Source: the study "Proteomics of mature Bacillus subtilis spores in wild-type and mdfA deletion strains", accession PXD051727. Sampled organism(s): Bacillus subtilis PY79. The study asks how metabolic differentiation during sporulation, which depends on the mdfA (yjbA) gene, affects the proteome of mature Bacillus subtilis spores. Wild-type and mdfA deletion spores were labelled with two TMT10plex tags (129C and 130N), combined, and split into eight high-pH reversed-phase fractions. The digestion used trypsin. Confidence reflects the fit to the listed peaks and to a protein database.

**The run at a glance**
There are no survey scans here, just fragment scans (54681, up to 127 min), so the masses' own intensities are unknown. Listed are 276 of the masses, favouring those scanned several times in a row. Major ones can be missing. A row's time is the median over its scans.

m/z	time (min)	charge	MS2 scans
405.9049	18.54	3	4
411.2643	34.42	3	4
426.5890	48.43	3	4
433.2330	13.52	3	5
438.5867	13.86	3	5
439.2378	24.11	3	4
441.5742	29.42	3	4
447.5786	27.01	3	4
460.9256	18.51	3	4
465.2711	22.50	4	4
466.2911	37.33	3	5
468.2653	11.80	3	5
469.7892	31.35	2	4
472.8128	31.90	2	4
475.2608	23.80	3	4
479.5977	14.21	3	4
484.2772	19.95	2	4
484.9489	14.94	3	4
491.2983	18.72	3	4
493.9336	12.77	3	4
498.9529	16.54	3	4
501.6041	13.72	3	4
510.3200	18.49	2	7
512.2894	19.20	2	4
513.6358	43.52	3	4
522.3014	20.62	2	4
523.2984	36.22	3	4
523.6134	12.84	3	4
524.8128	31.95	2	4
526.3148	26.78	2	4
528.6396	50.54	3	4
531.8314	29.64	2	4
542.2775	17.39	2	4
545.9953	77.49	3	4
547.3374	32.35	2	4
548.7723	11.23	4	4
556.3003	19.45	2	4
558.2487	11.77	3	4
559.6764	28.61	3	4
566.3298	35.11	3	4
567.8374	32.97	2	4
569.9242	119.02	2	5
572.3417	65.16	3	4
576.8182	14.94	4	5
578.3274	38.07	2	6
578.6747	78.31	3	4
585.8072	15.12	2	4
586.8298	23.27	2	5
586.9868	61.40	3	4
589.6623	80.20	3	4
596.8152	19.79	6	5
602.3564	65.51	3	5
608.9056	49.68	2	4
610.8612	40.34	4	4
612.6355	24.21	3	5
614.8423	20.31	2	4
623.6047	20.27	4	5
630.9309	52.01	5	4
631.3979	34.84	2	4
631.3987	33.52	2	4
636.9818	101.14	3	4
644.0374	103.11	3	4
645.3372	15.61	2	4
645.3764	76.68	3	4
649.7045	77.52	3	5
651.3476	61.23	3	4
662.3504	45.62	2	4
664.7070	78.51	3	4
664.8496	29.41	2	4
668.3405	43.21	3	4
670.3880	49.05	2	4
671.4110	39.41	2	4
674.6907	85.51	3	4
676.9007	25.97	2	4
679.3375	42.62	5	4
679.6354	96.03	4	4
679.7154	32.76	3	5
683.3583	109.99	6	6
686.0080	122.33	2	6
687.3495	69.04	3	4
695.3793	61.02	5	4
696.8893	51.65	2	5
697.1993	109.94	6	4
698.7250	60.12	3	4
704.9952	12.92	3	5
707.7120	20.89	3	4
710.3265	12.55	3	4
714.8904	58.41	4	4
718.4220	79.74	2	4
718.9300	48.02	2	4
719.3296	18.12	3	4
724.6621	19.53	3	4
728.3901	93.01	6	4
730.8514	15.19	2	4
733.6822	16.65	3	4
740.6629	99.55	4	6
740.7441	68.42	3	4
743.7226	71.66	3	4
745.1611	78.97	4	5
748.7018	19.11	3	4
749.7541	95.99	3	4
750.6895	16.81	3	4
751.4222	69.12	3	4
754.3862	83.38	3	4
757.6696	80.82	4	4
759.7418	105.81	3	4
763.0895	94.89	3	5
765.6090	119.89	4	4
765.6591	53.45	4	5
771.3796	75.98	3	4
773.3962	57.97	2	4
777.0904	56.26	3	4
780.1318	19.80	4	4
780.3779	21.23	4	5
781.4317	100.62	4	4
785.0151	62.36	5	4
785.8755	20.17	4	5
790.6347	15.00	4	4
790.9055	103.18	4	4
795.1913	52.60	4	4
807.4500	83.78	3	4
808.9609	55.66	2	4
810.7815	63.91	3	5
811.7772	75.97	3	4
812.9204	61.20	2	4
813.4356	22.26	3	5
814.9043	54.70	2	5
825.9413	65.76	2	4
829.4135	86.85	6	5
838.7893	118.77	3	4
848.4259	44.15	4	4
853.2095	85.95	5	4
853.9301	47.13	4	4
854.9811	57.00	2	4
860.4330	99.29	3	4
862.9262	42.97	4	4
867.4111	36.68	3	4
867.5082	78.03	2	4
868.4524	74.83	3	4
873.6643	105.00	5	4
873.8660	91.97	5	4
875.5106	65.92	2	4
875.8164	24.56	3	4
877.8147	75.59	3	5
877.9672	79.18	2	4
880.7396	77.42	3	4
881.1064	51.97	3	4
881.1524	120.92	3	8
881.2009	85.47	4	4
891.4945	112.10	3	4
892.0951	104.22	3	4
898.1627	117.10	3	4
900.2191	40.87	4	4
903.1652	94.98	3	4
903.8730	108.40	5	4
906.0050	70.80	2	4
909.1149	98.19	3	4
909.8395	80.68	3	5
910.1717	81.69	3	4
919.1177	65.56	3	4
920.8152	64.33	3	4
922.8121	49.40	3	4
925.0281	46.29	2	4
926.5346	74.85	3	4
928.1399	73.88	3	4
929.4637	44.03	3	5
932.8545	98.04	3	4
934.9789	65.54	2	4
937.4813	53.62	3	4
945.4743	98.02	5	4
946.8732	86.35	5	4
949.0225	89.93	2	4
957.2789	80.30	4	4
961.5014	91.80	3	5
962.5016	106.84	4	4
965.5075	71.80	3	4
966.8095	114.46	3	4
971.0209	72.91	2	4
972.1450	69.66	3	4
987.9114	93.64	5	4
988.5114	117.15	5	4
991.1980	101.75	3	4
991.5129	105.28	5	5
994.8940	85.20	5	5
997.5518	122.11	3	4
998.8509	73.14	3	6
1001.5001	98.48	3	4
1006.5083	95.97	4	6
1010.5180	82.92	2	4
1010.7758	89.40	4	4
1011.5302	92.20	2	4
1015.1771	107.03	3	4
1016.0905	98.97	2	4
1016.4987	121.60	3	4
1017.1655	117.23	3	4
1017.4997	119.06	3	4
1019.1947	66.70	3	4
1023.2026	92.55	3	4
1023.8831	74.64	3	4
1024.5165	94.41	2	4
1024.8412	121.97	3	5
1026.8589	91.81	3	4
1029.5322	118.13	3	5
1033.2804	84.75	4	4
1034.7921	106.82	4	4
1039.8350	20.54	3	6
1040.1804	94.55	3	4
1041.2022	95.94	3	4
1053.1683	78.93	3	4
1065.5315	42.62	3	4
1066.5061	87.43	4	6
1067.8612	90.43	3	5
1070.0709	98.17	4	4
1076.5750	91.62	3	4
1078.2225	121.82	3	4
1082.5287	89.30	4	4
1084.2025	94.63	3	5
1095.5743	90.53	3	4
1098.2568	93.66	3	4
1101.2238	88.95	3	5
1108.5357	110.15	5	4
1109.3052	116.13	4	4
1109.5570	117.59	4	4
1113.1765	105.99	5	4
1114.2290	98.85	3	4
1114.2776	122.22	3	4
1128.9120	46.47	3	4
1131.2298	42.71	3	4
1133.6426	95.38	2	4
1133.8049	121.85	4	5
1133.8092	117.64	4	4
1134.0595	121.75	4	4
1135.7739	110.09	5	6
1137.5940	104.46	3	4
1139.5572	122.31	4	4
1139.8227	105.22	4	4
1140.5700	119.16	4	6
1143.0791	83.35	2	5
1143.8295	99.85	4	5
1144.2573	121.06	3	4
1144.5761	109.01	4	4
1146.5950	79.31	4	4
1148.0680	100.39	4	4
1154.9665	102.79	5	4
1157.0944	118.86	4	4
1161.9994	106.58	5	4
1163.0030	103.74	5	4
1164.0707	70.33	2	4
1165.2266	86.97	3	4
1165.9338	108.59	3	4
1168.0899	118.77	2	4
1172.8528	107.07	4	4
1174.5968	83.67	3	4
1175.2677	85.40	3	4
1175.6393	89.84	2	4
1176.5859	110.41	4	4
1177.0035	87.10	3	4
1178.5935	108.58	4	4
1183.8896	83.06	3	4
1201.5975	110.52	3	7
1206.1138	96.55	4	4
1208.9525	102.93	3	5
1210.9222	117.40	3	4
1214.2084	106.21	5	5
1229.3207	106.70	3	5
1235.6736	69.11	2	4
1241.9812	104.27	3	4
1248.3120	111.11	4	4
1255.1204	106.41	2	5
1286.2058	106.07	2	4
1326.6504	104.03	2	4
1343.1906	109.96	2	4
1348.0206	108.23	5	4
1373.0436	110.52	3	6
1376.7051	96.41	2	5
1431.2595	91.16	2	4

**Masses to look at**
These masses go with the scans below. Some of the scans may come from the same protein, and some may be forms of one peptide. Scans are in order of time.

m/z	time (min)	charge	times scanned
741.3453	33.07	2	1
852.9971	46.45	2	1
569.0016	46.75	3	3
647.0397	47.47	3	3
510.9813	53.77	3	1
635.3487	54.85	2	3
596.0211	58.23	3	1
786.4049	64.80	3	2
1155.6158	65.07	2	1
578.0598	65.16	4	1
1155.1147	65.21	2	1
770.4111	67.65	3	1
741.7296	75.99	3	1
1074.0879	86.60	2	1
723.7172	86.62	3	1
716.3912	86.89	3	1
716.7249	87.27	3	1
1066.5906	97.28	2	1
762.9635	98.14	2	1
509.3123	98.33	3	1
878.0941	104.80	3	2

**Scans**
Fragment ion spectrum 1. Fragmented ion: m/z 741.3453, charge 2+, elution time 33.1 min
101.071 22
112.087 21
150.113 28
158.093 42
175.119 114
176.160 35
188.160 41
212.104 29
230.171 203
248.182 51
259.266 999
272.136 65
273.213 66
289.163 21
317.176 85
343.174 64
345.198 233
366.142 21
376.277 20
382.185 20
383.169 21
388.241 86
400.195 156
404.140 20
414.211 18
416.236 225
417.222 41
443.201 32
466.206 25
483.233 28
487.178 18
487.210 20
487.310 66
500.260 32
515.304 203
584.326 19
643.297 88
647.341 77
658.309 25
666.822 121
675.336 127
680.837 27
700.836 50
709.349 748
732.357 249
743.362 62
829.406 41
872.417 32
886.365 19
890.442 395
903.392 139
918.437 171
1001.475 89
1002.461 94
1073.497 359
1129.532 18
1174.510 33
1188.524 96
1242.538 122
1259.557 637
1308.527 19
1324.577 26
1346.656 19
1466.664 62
ID: [+229.1629]-DAVC[+57.0215]GWM[+15.9949]QNR (confident)
Source protein: Cystathionine beta-lyase PatB (patB, Q08432)
Peak identities: 709.349 is p-CH4SO(2+); 890.442 is a6; 1073.497 is y9-CH4SO; 732.357 is b5; 345.198 is b1; 416.236 is b2; 515.304 is b3; 230.171 is tag ion; 918.437 is b6; 400.195 is y3-NH3; 903.392 is y7-CH4SO; 675.336 is b4; 175.119 is y1; 1002.461 is y8-CH4SO; 1001.475 is b7-CH4SO; 388.241 is a2; 647.341 is a4; 487.310 is a3; 272.136 is y2-NH3; 743.362 is y6-CH4SO; 158.093 is y1-NH3; 417.222 is y3; 500.260 is y4-CH4SO; 101.071 is imm Q; 112.087 is imm R-NH3; 289.163 is y2; 404.140 is internal-C[+57.0215]GW; 1129.532 is b8-CH4SO

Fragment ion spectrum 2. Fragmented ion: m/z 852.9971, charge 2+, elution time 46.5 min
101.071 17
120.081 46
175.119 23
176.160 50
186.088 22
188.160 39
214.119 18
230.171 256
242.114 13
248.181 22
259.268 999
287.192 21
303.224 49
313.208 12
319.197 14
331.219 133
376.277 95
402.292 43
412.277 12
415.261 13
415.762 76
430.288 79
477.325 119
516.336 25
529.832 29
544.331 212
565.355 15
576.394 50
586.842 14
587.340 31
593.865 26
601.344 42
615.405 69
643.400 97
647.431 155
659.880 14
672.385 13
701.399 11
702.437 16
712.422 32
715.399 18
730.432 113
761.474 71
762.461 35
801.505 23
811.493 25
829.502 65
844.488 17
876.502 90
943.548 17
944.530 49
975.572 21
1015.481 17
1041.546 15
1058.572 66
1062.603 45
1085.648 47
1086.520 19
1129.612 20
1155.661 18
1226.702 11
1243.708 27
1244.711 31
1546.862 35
ID: [+229.1629]-TVNVSVNN[+0.9840]AVTK[+229.1629] (tentative); [+229.1629]-TVNVSVN[+0.9840]NAVTK[+229.1629] (tentative)
The peaks do not settle the modification site.
Source protein: Uncharacterized serine protease YyxA (yyxA, P39668)
Peak identities for the first candidate: 230.171 is tag ion; 544.331 is b3; 647.431 is y4; 331.219 is b1; 477.325 is y2; 730.432 is b5; 643.400 is b4; 376.277 is y1; 876.502 is y6; 430.288 is b2; 615.405 is a4; 1058.572 is b8; 829.502 is b6; 576.394 is y3; 303.224 is a1; 1062.603 is y8; 402.292 is a2; 762.461 is y5; 712.422 is b5-H2O; 516.336 is a3; 811.493 is b6-H2O; 801.505 is a6; 975.572 is y7; 1129.612 is b9; 214.119 is internal-VN; 844.488 is p-NH3(2+); 943.548 is b7; 702.437 is a5; 1041.546 is b8-NH3; 412.277 is b2-H2O

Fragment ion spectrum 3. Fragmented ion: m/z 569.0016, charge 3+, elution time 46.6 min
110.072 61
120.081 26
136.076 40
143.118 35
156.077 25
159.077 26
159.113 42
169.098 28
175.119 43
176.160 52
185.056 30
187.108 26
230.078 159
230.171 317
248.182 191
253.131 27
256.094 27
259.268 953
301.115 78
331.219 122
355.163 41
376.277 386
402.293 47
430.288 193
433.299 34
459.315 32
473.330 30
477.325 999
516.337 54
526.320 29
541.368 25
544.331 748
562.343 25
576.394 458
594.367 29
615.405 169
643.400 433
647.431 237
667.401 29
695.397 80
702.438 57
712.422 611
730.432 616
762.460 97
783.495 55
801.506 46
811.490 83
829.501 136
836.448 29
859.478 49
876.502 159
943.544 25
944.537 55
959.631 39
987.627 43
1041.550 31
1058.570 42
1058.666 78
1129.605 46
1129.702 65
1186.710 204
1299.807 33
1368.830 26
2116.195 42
ID: [+229.1629]-TVNVSVNN[+0.9840]AVTK[+229.1629] (confident)
Source protein: Uncharacterized serine protease YyxA (yyxA, P39668)
Peak identities: 477.325 is y2; 544.331 is b3; 730.432 is b5; 712.422 is b5-H2O; 576.394 is y3; 643.400 is b4; 376.277 is y1; 230.171 is tag ion; 647.431 is y4; 430.288 is b2; 615.405 is a4; 230.078 is internal-NN[+0.9840]; 876.502 is y6; 829.501 is b6; 331.219 is b1; 762.460 is y5; 811.490 is b6-H2O; 301.115 is internal-NN[+0.9840]A; 702.438 is a5; 516.337 is a3; 859.478 is y6-NH3; 402.293 is a2; 1129.605 is b9; 801.506 is a6; 159.113 is internal-VS-CO; 1058.570 is b8; 459.315 is y2-H2O; 1041.550 is b8-NH3; 526.320 is b3-H2O; 169.098 is internal-VS-H2O; 187.108 is internal-VS; 943.544 is b7

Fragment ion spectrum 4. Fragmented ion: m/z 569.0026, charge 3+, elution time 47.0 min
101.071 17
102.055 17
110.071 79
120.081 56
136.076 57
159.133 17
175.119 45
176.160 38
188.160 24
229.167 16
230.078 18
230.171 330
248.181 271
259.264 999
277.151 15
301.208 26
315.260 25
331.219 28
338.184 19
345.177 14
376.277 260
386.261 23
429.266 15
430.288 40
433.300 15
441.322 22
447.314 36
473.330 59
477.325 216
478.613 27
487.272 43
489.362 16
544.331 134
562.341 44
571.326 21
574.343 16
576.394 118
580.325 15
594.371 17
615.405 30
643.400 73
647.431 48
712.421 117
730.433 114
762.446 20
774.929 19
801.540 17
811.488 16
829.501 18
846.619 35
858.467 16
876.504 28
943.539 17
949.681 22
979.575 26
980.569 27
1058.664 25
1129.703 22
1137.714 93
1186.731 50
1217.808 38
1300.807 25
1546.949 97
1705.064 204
Same precursor as scan 3 and at about the same time. Recurring here: scan 3's b5, b6, b7, y1, y2, y3, y4 and y6.
ID: [+229.1629]-TVNVSVNN[+0.9840]AVTK[+229.1629] (fairly confident)
Source protein: Uncharacterized serine protease YyxA (yyxA, P39668)
Peak identities: 230.171 is tag ion; 376.277 is y1; 477.325 is y2; 544.331 is b3; 576.394 is y3; 712.421 is b5-H2O; 730.433 is b5; 643.400 is b4; 647.431 is y4; 430.288 is b2; 615.405 is a4; 331.219 is b1; 876.504 is y6; 829.501 is b6; 943.539 is b7; 811.488 is b6-H2O

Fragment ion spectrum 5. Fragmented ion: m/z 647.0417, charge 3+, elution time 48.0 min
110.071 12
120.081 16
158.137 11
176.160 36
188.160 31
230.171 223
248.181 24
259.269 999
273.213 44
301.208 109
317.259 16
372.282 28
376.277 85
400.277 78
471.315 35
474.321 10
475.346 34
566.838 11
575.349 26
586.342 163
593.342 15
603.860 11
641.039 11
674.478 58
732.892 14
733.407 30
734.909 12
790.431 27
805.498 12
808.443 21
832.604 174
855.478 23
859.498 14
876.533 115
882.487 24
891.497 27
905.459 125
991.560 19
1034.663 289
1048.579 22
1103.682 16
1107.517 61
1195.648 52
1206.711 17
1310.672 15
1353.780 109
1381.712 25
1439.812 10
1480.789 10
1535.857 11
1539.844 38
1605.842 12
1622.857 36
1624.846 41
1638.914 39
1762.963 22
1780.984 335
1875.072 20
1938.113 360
ID: [+229.1629]-AVADFGN[+0.9840]SDK[+229.1629]VK[+229.1629] (confident)
Source protein: Uncharacterized serine protease YyxA (yyxA, P39668)
Peak identities: 1034.663 is y5; 230.171 is tag ion; 832.604 is y3; 586.342 is b4; 905.459 is b7; 301.208 is b1; 1353.780 is y8; 376.277 is y1; 400.277 is b2; 1107.517 is b9; 273.213 is a1; 1638.914 is y11; 1539.844 is y10; 471.315 is b3; 475.346 is y2; 733.407 is b5; 372.282 is a2; 790.431 is b6; 575.349 is y6(2+); 1206.711 is y7; 120.081 is imm F; 732.892 is b10(2+); 734.909 is y9(2+); 641.039 is p-H2O(3+); 603.860 is y7(2+); 566.838 is y6-NH3(2+); 474.321 is y4(2+)

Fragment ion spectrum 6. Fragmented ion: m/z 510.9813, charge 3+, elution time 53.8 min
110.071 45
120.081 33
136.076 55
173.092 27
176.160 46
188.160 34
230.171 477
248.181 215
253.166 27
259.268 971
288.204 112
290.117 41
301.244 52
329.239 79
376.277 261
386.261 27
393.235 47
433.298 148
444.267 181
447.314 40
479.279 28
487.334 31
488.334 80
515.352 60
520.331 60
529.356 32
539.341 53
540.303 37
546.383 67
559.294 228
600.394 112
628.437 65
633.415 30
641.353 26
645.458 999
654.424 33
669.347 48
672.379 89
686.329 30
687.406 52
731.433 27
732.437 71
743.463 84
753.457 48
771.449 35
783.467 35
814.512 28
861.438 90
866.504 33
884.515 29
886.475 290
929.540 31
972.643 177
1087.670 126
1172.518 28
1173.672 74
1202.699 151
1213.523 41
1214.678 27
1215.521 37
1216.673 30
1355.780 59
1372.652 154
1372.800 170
ID: [+229.1629]-VN[+0.9840]DIVDLRK[+229.1629] (confident)
Source protein: Uncharacterized serine protease YyxA (yyxA, P39668)
Peak identities: 645.458 is y3; 230.171 is tag ion; 886.475 is b6; 376.277 is y1; 559.294 is b3; 444.267 is b2; 972.643 is y6; 1202.699 is y8; 1087.670 is y7; 672.379 is b4; 743.463 is y4-NH3; 329.239 is b1; 628.437 is y3-NH3; 515.352 is y2-NH3; 301.244 is a1; 771.449 is b5

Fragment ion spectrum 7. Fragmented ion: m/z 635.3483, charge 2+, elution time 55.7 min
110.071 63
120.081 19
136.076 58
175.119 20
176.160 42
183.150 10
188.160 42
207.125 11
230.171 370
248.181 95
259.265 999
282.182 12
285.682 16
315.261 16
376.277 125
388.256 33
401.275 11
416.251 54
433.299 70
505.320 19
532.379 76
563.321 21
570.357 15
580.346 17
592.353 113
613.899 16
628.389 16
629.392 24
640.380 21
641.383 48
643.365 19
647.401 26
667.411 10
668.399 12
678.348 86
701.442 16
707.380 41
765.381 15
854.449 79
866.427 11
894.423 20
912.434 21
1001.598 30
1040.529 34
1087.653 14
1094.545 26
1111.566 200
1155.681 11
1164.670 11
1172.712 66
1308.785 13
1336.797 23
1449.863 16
ID: no reliable match

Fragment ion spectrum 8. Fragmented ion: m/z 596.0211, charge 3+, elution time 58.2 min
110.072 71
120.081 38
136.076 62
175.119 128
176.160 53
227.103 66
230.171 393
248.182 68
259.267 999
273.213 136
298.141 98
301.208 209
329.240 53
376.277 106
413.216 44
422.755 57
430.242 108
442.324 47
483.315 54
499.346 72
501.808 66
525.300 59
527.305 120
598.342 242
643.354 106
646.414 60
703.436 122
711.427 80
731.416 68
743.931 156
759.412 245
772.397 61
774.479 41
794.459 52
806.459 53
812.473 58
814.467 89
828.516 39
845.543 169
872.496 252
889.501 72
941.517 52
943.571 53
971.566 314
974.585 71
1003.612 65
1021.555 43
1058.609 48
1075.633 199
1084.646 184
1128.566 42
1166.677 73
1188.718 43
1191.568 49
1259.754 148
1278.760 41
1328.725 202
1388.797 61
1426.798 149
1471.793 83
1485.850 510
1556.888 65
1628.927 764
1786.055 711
ID: [+229.1629]-APEAITEALK[+229.1629]ER (confident)
Source protein: Cystathionine beta-lyase PatB (patB, Q08432)
Peak identities: 1786.055 is p; 1485.850 is y11; 230.171 is tag ion; 598.342 is b4; 301.208 is b1; 1075.633 is y7; 845.543 is y5; 1259.754 is y9; 273.213 is a1; 175.119 is y1; 527.305 is b3; 298.141 is internal-PEA; 711.427 is b5; 974.585 is y6; 1388.797 is y10; 812.473 is b6; 941.517 is b7; 794.459 is b6-H2O; 1058.609 is y7-NH3; 1188.718 is y8; 828.516 is y5-NH3

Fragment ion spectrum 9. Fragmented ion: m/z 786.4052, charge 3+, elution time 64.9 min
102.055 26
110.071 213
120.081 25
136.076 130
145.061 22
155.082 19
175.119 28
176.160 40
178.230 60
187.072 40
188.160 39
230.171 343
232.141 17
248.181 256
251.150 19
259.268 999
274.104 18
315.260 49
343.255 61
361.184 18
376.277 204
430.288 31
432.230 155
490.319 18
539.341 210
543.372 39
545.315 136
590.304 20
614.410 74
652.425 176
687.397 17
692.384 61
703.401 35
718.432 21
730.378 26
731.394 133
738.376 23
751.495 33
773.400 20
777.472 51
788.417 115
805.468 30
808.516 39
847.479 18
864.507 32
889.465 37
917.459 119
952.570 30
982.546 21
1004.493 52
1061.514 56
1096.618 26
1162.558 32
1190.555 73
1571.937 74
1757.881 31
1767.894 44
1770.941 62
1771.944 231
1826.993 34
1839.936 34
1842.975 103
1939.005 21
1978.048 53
ID: [+229.1629]-SDIWGESGEAGSGSGVIYK[+229.1629] (confident)
Source protein: Uncharacterized serine protease YyxA (yyxA, P39668)
Peak identities: 230.171 is tag ion; 539.341 is y2; 376.277 is y1; 652.425 is y3; 432.230 is b2; 545.315 is b3; 731.394 is b4; 136.076 is imm Y; 917.459 is b6; 788.417 is b5; 1190.555 is b9; 1061.514 is b8; 1004.493 is b7; 808.516 is y5; 889.465 is a6; 703.401 is a4; 751.495 is y4; 1162.558 is a9; 952.570 is y7; 1096.618 is y9; 102.055 is imm E; 274.104 is internal-GES

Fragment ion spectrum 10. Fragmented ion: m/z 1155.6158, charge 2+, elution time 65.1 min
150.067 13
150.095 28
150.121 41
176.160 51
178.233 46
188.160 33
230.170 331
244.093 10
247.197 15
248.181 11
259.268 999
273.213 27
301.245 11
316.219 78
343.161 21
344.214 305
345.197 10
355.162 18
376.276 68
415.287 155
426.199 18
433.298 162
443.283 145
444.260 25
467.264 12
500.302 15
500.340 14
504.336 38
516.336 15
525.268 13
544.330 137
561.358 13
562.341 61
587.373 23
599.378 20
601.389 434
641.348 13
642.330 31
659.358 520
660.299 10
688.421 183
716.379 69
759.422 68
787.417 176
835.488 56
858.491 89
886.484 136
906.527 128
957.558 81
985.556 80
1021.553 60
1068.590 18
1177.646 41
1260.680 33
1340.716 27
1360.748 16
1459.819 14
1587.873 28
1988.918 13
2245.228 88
ID: [+229.1629]-NVTN[+0.9840]GAVVM[+15.9949]GVDAFSPAGK[+229.1629] picked at isotope +1 (fairly confident)
Source protein: Uncharacterized serine protease YyxA (yyxA, P39668)
Peak identities: 659.358 is b4; 601.389 is y4; 230.170 is tag ion; 344.214 is b1; 688.421 is y5; 787.417 is b6; 433.298 is y2; 415.287 is a2; 443.283 is b2; 544.330 is b3; 886.484 is b7; 906.527 is y7; 858.491 is a7; 957.558 is a8; 985.556 is b8; 316.219 is a1; 716.379 is b5; 759.422 is a6; 376.276 is y1; 1021.553 is y8; 835.488 is y6; 1177.646 is y10; 504.336 is y3; 1260.680 is y11-CH4SO; 642.330 is b4-NH3; 343.161 is internal-N[+0.9840]GAV; 1068.590 is b9-CH4SO; 516.336 is a3; 641.348 is b4-H2O; 244.093 is internal-N[+0.9840]GA

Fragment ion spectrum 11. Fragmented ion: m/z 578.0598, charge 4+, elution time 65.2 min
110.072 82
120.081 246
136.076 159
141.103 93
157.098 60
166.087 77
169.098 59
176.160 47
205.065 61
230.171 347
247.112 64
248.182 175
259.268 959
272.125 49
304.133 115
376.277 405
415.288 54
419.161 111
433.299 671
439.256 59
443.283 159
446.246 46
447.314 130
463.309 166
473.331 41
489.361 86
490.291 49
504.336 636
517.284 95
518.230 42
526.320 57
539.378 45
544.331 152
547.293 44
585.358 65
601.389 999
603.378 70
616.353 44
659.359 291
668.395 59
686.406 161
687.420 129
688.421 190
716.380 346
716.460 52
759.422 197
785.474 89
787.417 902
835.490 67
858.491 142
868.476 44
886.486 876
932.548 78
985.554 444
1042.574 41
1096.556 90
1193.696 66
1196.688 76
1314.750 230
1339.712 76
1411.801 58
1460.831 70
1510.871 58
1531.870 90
ID: [+229.1629]-NVTN[+0.9840]GAVVM[+15.9949]GVDAFSPAGK[+229.1629] (confident)
Source protein: Uncharacterized serine protease YyxA (yyxA, P39668)
Peak identities: 601.389 is y4; 787.417 is b6; 886.486 is b7; 433.299 is y2; 504.336 is y3; 985.554 is b8; 376.277 is y1; 230.171 is tag ion; 716.380 is b5; 659.359 is b4; 120.081 is imm F; 759.422 is a6; 688.421 is y5; 443.283 is b2; 544.331 is b3; 858.491 is a7; 304.133 is internal-VM[+15.9949]G; 419.161 is internal-M[+15.9949]GVD; 141.103 is internal-PA-CO; 1339.712 is b12-CH4SO; 835.490 is y6; 247.112 is internal-VM[+15.9949]; 205.065 is internal-M[+15.9949]G; 157.098 is internal-GV; 169.098 is internal-PA; 526.320 is b3-H2O; 415.288 is a2; 272.125 is internal-GVD; 868.476 is b7-H2O

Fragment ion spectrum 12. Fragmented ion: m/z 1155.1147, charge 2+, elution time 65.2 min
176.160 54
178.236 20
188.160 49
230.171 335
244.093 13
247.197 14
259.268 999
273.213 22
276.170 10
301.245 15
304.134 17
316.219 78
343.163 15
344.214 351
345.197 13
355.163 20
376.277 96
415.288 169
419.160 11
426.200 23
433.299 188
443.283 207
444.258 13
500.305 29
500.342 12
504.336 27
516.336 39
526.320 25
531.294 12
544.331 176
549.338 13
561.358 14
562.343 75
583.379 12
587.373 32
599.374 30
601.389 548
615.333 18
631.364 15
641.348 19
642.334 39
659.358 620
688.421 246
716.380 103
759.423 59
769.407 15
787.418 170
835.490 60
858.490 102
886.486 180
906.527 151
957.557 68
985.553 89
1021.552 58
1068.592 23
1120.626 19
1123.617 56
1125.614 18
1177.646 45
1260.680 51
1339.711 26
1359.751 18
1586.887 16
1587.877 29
The same neutral mass as scan 11, at another charge and at about the same time. Recurring here: that scan's b7, b8, y1, y2, y3, y4, y5 and y6.
ID: [+229.1629]-NVTN[+0.9840]GAVVM[+15.9949]GVDAFSPAGK[+229.1629] (confident)
Source protein: Uncharacterized serine protease YyxA (yyxA, P39668)
Peak identities: 659.358 is b4; 601.389 is y4; 344.214 is b1; 230.171 is tag ion; 688.421 is y5; 443.283 is b2; 433.299 is y2; 886.486 is b7; 544.331 is b3; 787.418 is b6; 415.288 is a2; 906.527 is y7; 716.380 is b5; 858.490 is a7; 376.277 is y1; 985.553 is b8; 316.219 is a1; 957.557 is a8; 835.490 is y6; 759.423 is a6; 1021.552 is y8; 1260.680 is y11-CH4SO; 1177.646 is y10; 642.334 is b4-NH3; 516.336 is a3; 1587.877 is y15-CH4SO isotope; 504.336 is y3; 1339.711 is b12-CH4SO; 526.320 is b3-H2O; 1068.592 is b9-CH4SO; 641.348 is b4-H2O; 1120.626 is y9; 1359.751 is y12-CH4SO; 1125.614 is b10-CH4SO; 304.134 is internal-VM[+15.9949]G; 1586.887 is y15-CH4SO; 769.407 is b6-H2O; 343.163 is internal-N[+0.9840]GAV; 631.364 is a4; 244.093 is internal-N[+0.9840]GA; 583.379 is y4-H2O; 419.160 is internal-M[+15.9949]GVD

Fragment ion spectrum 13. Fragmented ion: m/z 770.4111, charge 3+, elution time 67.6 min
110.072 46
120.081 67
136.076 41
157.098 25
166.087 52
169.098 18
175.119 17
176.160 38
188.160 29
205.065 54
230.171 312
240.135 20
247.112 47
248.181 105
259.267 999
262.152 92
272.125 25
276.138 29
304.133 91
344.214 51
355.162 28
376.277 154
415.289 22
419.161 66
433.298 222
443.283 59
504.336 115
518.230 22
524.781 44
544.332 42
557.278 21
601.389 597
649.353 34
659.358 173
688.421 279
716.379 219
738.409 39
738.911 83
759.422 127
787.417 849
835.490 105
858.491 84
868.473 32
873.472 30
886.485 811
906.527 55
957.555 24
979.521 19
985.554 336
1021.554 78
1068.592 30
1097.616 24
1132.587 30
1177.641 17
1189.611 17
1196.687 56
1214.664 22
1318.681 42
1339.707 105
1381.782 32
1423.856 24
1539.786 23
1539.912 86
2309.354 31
The same neutral mass as scan 11, in a different charge state, but 2 min later. The peaks in common include that scan's b7, b8, y1, y2, y3, y4, y5 and y6.
ID: [+229.1629]-NVTN[+0.9840]GAVVM[+15.9949]GVDAFSPAGK[+229.1629] (confident)
Source protein: Uncharacterized serine protease YyxA (yyxA, P39668)
Peak identities: 787.417 is b6; 886.485 is b7; 601.389 is y4; 985.554 is b8; 230.171 is tag ion; 688.421 is y5; 433.298 is y2; 716.379 is b5; 659.358 is b4; 376.277 is y1; 759.422 is a6; 504.336 is y3; 835.490 is y6; 1339.707 is b12-CH4SO; 304.133 is internal-VM[+15.9949]G; 858.491 is a7; 1021.554 is y8; 120.081 is imm F; 419.161 is internal-M[+15.9949]GVD; 443.283 is b2; 906.527 is y7; 205.065 is internal-M[+15.9949]G; 344.214 is b1; 247.112 is internal-VM[+15.9949]; 544.332 is b3; 868.473 is b7-H2O; 1068.592 is b9-CH4SO; 1132.587 is b9; 272.125 is internal-GVD; 157.098 is internal-GV; 957.555 is a8; 415.289 is a2; 169.098 is internal-PA; 1177.641 is y10; 1189.611 is b10

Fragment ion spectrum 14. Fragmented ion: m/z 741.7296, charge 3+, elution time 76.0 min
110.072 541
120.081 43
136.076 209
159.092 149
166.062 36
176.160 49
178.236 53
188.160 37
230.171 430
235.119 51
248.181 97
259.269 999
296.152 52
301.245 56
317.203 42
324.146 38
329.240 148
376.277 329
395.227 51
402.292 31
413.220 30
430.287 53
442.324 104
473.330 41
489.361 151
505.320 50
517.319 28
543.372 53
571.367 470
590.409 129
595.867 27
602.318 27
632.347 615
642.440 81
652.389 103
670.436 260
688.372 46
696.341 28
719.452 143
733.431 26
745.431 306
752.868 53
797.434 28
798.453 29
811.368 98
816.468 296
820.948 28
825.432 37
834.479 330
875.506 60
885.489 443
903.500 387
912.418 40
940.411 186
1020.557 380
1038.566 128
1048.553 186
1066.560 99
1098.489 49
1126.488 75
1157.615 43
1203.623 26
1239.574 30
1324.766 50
ID: [+229.1629]-SLSDIASYHWDETLK[+229.1629] (confident)
Source protein: Uncharacterized serine protease YyxA (yyxA, P39668)
Peak identities: 632.347 is b4; 110.072 is imm H; 885.489 is b7-H2O; 230.171 is tag ion; 903.500 is b7; 1020.557 is y6; 834.479 is y5; 376.277 is y1; 745.431 is b5; 816.468 is b6; 136.076 is imm Y; 1048.553 is b8-H2O; 489.361 is y2; 159.092 is imm W; 719.452 is y4; 590.409 is y3; 1038.566 is a8; 1066.560 is b8; 875.506 is a7; 430.287 is b2; 752.868 is b11(2+); 296.152 is internal-HW-CO; 1157.615 is y7; 317.203 is b1; 324.146 is internal-HW; 402.292 is a2; 798.453 is b6-H2O; 517.319 is b3; 602.318 is b9(2+); 1203.623 is b9
Likely co-fragmented peptide: [+229.1629]-YSTDDEWLVPHFEK[+229.1629] (3+), giving 505.320 is y2; 652.389 is y3; 696.341 is b4; 811.368 is b5; 940.411 is b6; 1126.488 is b7; 1239.574 is b8

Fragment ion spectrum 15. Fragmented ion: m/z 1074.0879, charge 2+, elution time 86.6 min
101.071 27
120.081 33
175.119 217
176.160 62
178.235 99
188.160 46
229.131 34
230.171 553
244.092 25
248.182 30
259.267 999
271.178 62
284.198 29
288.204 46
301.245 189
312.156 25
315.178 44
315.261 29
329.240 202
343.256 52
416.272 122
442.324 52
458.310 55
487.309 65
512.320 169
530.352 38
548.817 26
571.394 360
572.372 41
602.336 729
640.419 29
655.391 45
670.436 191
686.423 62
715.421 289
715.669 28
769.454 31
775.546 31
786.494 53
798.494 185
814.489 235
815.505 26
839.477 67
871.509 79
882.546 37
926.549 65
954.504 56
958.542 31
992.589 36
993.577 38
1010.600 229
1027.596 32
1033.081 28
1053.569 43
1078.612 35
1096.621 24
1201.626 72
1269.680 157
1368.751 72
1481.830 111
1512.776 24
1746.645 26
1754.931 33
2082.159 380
ID: [+229.1629]-VSADLVGSDQLM[+15.9949]DLAVLR (confident)
Source protein: Uncharacterized serine protease YyxA (yyxA, P39668)
Peak identities: 602.336 is b4; 230.171 is tag ion; 571.394 is y5; 715.421 is b5; 814.489 is b6; 1010.600 is y9-CH4SO; 175.119 is y1; 329.240 is b1; 301.245 is a1; 1269.680 is y12-CH4SO; 416.272 is b2; 1481.830 is y14-CH4SO; 871.509 is b7; 1368.751 is y13-CH4SO; 1201.626 is b10; 487.309 is b3; 271.178 is y2-NH3; 686.423 is y6; 458.310 is y4; 786.494 is a6; 288.204 is y2; 882.546 is y8-CH4SO; 1754.931 is y17-CH4SO; 958.542 is b8; 769.454 is y7-CH4SO; 284.198 is internal-LAV; 101.071 is imm Q; 1512.776 is b13-CH4SO

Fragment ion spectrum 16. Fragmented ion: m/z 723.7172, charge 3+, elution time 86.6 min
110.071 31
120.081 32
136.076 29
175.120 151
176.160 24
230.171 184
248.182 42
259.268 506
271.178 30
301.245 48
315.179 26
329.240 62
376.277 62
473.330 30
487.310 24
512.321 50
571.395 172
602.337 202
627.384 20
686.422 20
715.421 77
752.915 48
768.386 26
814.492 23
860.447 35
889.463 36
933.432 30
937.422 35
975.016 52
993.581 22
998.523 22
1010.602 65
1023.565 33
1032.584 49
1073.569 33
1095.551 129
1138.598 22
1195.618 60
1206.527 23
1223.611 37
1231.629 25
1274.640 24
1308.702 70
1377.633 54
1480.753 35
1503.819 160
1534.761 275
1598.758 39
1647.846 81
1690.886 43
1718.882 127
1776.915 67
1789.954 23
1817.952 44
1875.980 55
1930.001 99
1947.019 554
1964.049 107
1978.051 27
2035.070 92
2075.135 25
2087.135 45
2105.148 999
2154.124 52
Relative to scan 15, this peptide measures about 21.97 Da heavier. Shared peaks include scan 15's b1, b3, b4, b5, b6, y1, y5 and y6. Moved by the same mass: that scan's b10 to 1223.611.
ID: [+229.1629]-VSADLVGSDQLM[+15.9949]DLAVLR with a sodium ion in place of a proton (+21.982 Da) (unlocalised) (fairly confident)
Source protein: Uncharacterized serine protease YyxA (yyxA, P39668)
Peak identities: 1534.761 is b13-CH4SO; 602.337 is b4; 230.171 is tag ion; 571.395 is y5; 1503.819 is y14-CH4SO; 175.120 is y1; 1095.551 is b9; 1718.882 is b15-CH4SO; 1647.846 is b14-CH4SO; 715.421 is b5; 1776.915 is y17-CH4SO; 1010.602 is y9-CH4SO; 329.240 is b1; 1195.618 is a10; 301.245 is a1; 1817.952 is b16-CH4SO; 1598.758 is b13; 1223.611 is b10; 271.178 is y2-NH3; 487.310 is b3; 814.492 is b6; 686.422 is y6

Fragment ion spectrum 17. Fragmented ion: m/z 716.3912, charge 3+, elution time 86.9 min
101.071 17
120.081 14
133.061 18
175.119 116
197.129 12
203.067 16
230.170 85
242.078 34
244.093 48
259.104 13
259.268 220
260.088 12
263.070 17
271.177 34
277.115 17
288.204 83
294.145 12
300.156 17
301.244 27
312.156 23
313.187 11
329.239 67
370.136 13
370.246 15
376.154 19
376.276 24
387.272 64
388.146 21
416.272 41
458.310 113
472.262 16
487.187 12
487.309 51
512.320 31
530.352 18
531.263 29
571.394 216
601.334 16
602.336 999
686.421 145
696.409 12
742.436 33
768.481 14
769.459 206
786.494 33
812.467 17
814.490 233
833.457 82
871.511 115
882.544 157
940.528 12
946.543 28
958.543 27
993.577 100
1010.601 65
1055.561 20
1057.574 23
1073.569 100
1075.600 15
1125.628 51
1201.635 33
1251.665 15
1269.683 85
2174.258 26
Same neutral mass as scan 15, at another charge and at about the same time. Recurring here: scan 15's b7, b8, b10, y1, y2, y4, y5 and y6.
ID: [+229.1629]-VSADLVGSDQLM[+15.9949]DLAVLR (confident)
Source protein: Uncharacterized serine protease YyxA (yyxA, P39668)
Peak identities: 602.336 is b4; 814.490 is b6; 571.394 is y5; 769.459 is y7-CH4SO; 882.544 is y8-CH4SO; 686.421 is y6; 175.119 is y1; 871.511 is b7; 458.310 is y4; 1073.569 is b9; 1269.683 is y12-CH4SO; 230.170 is tag ion; 288.204 is y2; 833.457 is y7; 329.239 is b1; 1010.601 is y9-CH4SO; 387.272 is y3; 1125.628 is y10-CH4SO; 487.309 is b3; 244.093 is internal-DQ; 416.272 is b2; 242.078 is internal-GSD-H2O; 271.177 is y2-NH3; 786.494 is a6; 1201.635 is b10; 946.543 is y8; 958.543 is b8; 301.244 is a1; 1057.574 is y9-NH3; 388.146 is internal-GSDQ; 1055.561 is b9-H2O; 376.154 is internal-LM[+15.9949]D; 101.071 is imm Q; 263.070 is internal-M[+15.9949]D; 300.156 is internal-ADL; 203.067 is internal-SD; 370.246 is y3-NH3; 940.528 is b8-H2O; 260.088 is internal-GSD

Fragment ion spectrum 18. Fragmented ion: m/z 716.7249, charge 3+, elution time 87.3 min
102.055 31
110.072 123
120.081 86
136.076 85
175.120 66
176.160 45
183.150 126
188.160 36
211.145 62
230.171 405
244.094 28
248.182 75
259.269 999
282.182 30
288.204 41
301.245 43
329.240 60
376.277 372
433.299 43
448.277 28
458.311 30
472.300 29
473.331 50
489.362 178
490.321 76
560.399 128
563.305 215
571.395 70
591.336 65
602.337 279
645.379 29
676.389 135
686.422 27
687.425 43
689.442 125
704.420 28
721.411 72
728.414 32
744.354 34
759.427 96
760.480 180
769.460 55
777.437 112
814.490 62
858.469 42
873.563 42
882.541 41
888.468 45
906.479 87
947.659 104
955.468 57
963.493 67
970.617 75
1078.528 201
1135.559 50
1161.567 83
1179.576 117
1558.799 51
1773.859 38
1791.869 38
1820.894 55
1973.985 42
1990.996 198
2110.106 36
ID: [+229.1629]-VSADLVGSDQLM[+15.9949]DLAVLR picked at isotope +1 (fairly confident)
Source protein: Uncharacterized serine protease YyxA (yyxA, P39668)
Peak identities: 230.171 is tag ion; 602.337 is b4; 571.395 is y5; 175.120 is y1; 814.490 is b6; 329.240 is b1; 769.460 is y7-CH4SO; 301.245 is a1; 687.425 is y6 isotope; 882.541 is y8-CH4SO; 288.204 is y2; 458.311 is y4; 686.422 is y6

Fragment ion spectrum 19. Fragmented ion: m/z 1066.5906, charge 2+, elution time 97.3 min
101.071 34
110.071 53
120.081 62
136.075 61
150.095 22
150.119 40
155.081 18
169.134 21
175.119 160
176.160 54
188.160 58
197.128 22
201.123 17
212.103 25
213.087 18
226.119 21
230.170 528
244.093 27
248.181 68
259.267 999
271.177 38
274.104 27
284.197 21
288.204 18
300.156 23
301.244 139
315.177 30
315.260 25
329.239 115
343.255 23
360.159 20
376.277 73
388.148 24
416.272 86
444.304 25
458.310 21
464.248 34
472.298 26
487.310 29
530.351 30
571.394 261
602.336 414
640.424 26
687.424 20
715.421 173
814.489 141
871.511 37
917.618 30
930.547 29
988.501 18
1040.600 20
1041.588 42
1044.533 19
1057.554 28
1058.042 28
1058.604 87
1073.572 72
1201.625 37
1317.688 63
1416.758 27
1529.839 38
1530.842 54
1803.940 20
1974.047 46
ID: [+229.1629]-VSADLVGSDQLMDLAVLR picked at isotope +1 (confident)
Source protein: Uncharacterized serine protease YyxA (yyxA, P39668)
Peak identities: 230.170 is tag ion; 602.336 is b4; 571.394 is y5; 715.421 is b5; 175.119 is y1; 814.489 is b6; 301.244 is a1; 329.239 is b1; 1058.604 is y9; 416.272 is b2; 1073.572 is b9; 1317.688 is y12; 1530.842 is y14 isotope; 1041.588 is y9-NH3; 271.177 is y2-NH3; 1529.839 is y14; 1201.625 is b10; 871.511 is b7; 101.071 is imm Q; 930.547 is y8; 487.310 is b3; 274.104 is internal-SAD; 244.093 is internal-DQ; 1416.758 is y13; 388.148 is internal-GSDQ; 300.156 is internal-ADL; 284.197 is internal-LAV; 458.310 is y4; 360.159 is internal-LMD; 687.424 is a5; 1040.600 is y9-H2O; 288.204 is y2

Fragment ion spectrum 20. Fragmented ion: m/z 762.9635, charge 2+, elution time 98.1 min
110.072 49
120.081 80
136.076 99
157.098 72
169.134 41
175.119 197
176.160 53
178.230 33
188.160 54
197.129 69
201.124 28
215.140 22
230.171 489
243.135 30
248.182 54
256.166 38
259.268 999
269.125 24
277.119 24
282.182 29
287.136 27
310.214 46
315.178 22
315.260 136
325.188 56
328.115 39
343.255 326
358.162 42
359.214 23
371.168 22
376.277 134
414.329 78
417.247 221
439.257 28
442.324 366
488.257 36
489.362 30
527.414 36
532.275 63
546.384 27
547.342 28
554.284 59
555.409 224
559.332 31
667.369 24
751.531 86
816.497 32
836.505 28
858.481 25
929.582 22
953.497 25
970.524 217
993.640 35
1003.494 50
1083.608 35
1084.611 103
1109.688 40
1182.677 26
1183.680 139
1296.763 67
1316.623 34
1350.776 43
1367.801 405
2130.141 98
ID: [+229.1629]-LVIPVIEDLER (confident)
Source protein: Uncharacterized serine protease YyxA (yyxA, P39668)
Peak identities: 230.171 is tag ion; 442.324 is b2; 343.255 is b1; 555.409 is b3; 417.247 is y3; 970.524 is y8; 175.119 is y1; 315.260 is a1; 751.531 is b5; 414.329 is a2; 532.275 is y4; 554.284 is internal-PVIED; 310.214 is internal-VIP; 358.162 is internal-IED; 527.414 is a3; 1083.608 is y9; 439.257 is internal-PVIE; 287.136 is y2-NH3; 1182.677 is y10; 953.497 is y8-NH3; 667.369 is internal-PVIEDL

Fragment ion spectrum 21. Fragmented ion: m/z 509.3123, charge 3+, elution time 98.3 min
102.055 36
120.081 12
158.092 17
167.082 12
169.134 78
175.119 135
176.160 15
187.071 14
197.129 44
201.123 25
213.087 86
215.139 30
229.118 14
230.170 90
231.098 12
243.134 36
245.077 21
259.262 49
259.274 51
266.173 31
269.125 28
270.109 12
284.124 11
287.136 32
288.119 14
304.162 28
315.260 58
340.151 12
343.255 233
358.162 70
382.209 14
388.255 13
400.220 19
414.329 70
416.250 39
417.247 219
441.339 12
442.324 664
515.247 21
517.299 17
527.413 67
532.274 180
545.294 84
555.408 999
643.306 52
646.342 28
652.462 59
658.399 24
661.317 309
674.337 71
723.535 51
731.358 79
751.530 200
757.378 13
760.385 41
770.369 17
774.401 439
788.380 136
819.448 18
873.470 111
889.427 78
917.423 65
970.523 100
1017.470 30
ID: [+229.1629]-LVIPVIEDLER picked at isotope +1 (confident)
Source protein: Uncharacterized serine protease YyxA (yyxA, P39668)
Peak identities: 555.408 is b3; 442.324 is b2; 774.401 is y6; 661.317 is y5; 343.255 is b1; 417.247 is y3; 751.530 is b5; 532.274 is y4; 175.119 is y1; 873.470 is y7; 970.523 is y8; 230.170 is tag ion; 169.134 is internal-PV-CO; 414.329 is a2; 358.162 is internal-IED; 527.413 is a3; 652.462 is b4; 315.260 is a1; 643.306 is y5-H2O; 723.535 is a5; 197.129 is internal-PV; 243.134 is internal-IE; 102.055 is imm E; 287.136 is y2-NH3; 215.139 is internal-IE-CO; 304.162 is y2; 201.123 is internal-DL-CO; 245.077 is internal-ED; 515.247 is y4-NH3; 400.220 is y3-NH3; 158.092 is y1-NH3; 229.118 is internal-DL; 757.378 is y6-NH3; 340.151 is internal-IED-H2O

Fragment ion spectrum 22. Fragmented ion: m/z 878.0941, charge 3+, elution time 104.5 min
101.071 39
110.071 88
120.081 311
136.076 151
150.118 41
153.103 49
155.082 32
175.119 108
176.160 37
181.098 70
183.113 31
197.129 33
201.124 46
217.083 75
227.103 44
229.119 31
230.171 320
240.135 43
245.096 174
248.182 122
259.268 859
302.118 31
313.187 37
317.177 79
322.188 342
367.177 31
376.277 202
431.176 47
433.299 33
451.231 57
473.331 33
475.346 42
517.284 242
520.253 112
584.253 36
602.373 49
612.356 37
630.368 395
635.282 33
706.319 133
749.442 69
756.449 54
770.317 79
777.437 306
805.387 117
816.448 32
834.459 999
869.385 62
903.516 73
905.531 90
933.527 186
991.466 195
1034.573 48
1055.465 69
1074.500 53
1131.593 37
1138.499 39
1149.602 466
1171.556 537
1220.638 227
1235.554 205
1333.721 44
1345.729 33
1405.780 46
ID: [+229.1629]-TGELFGVTDALPM[+15.9949]WVADM[+15.9949]DFR (confident)
Source protein: Cystathionine beta-lyase PatB (patB, Q08432)
Peak identities: 834.459 is b6; 1149.602 is b9; 630.368 is b4; 322.188 is y2; 230.171 is tag ion; 120.081 is imm F; 777.437 is b5; 517.284 is b3; 1220.638 is b10; 1235.554 is y10-CH4SO; 991.466 is y8-CH4SO; 933.527 is b7; 245.096 is internal-PM[+15.9949]; 706.319 is y6-CH4SO; 805.387 is y7-CH4SO; 520.253 is y4-CH4SO; 175.119 is y1; 905.531 is a7; 770.317 is y6; 217.083 is internal-TD; 1055.465 is y8; 749.442 is a5; 869.385 is y7; 602.373 is a4; 1034.573 is b8; 431.176 is internal-PM[+15.9949]W; 201.124 is internal-VT; 1333.721 is b11; 1138.499 is y9-CH4SO; 612.356 is b4-H2O; 1131.593 is b9-H2O; 584.253 is y4; 635.282 is y5-CH4SO; 816.448 is b6-H2O; 183.113 is internal-VT-H2O

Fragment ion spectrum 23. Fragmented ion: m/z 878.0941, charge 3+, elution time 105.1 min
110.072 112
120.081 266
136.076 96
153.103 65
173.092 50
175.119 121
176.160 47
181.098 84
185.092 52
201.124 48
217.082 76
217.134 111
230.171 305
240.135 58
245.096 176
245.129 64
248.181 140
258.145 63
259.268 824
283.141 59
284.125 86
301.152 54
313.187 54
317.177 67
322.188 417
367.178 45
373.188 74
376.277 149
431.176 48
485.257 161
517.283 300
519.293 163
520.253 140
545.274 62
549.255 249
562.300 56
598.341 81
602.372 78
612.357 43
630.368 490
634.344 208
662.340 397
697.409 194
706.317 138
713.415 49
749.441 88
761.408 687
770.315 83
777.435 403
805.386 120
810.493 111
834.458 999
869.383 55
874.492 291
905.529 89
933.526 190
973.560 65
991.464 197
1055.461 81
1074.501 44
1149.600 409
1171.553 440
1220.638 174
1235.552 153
The same precursor as scan 22. The peaks in common include scan 22's b7, b9, b10, y1, y2, y6, y7 and y8.
ID: [+229.1629]-TGELFGVTDALPM[+15.9949]WVADM[+15.9949]DFR (confident)
Source protein: Cystathionine beta-lyase PatB (patB, Q08432)
Peak identities: 834.458 is b6; 630.368 is b4; 322.188 is y2; 1149.600 is b9; 777.435 is b5; 230.171 is tag ion; 517.283 is b3; 120.081 is imm F; 991.464 is y8-CH4SO; 933.526 is b7; 1220.638 is b10; 1235.552 is y10-CH4SO; 520.253 is y4-CH4SO; 706.317 is y6-CH4SO; 175.119 is y1; 805.386 is y7-CH4SO; 905.529 is a7; 749.441 is a5; 770.315 is y6; 1055.461 is y8; 602.372 is a4; 258.145 is internal-GVT; 240.135 is internal-GVT-H2O; 869.383 is y7; 431.176 is internal-PM[+15.9949]W; 612.357 is b4-H2O

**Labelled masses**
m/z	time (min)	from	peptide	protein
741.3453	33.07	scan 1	[+229.1629]-DAVC[+57.0215]GWM[+15.9949]QNR	patB
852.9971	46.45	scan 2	[+229.1629]-TVNVSVNN[+0.9840]AVTK[+229.1629] (site uncertain)	yyxA
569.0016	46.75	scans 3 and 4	[+229.1629]-TVNVSVNN[+0.9840]AVTK[+229.1629]	yyxA
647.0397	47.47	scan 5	[+229.1629]-AVADFGN[+0.9840]SDK[+229.1629]VK[+229.1629]	yyxA
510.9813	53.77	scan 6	[+229.1629]-VN[+0.9840]DIVDLRK[+229.1629]	yyxA
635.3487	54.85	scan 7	unknown	-
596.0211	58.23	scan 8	[+229.1629]-APEAITEALK[+229.1629]ER	patB
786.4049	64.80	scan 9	[+229.1629]-SDIWGESGEAGSGSGVIYK[+229.1629]	yyxA
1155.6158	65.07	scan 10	[+229.1629]-NVTN[+0.9840]GAVVM[+15.9949]GVDAFSPAGK[+229.1629] picked at isotope +1	yyxA
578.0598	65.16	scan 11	[+229.1629]-NVTN[+0.9840]GAVVM[+15.9949]GVDAFSPAGK[+229.1629]	yyxA
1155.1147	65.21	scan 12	[+229.1629]-NVTN[+0.9840]GAVVM[+15.9949]GVDAFSPAGK[+229.1629]	yyxA
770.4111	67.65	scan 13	[+229.1629]-NVTN[+0.9840]GAVVM[+15.9949]GVDAFSPAGK[+229.1629]	yyxA
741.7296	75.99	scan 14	[+229.1629]-SLSDIASYHWDETLK[+229.1629]	yyxA
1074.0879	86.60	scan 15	[+229.1629]-VSADLVGSDQLM[+15.9949]DLAVLR	yyxA
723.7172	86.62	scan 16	[+229.1629]-VSADLVGSDQLM[+15.9949]DLAVLR + a sodium ion in place of a proton (+21.982 Da) (site open)	yyxA
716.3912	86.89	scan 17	[+229.1629]-VSADLVGSDQLM[+15.9949]DLAVLR	yyxA
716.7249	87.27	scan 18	[+229.1629]-VSADLVGSDQLM[+15.9949]DLAVLR picked at isotope +1	yyxA
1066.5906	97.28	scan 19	[+229.1629]-VSADLVGSDQLMDLAVLR picked at isotope +1	yyxA
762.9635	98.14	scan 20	[+229.1629]-LVIPVIEDLER	yyxA
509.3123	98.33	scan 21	[+229.1629]-LVIPVIEDLER picked at isotope +1	yyxA
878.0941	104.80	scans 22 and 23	[+229.1629]-TGELFGVTDALPM[+15.9949]WVADM[+15.9949]DFR	patB

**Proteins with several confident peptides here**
- Scans 1, 8, 22 and 23: 3 peptides of Cystathionine beta-lyase PatB (patB, Q08432). These scans cover residues 20-52 and 69-78 of its 387 residues.
- Scans 2, 3, 4, 5, 6, 9, 10, 11, 12, 13, 14, 15, 16, 17, 18, 19, 20 and 21: 8 peptides of Uncharacterized serine protease YyxA (yyxA, P39668). These scans cover residues 69-80, 98-116, 147-164, 172-183, 278-288, 303-317, 321-339 and 356-364 of its 400 residues.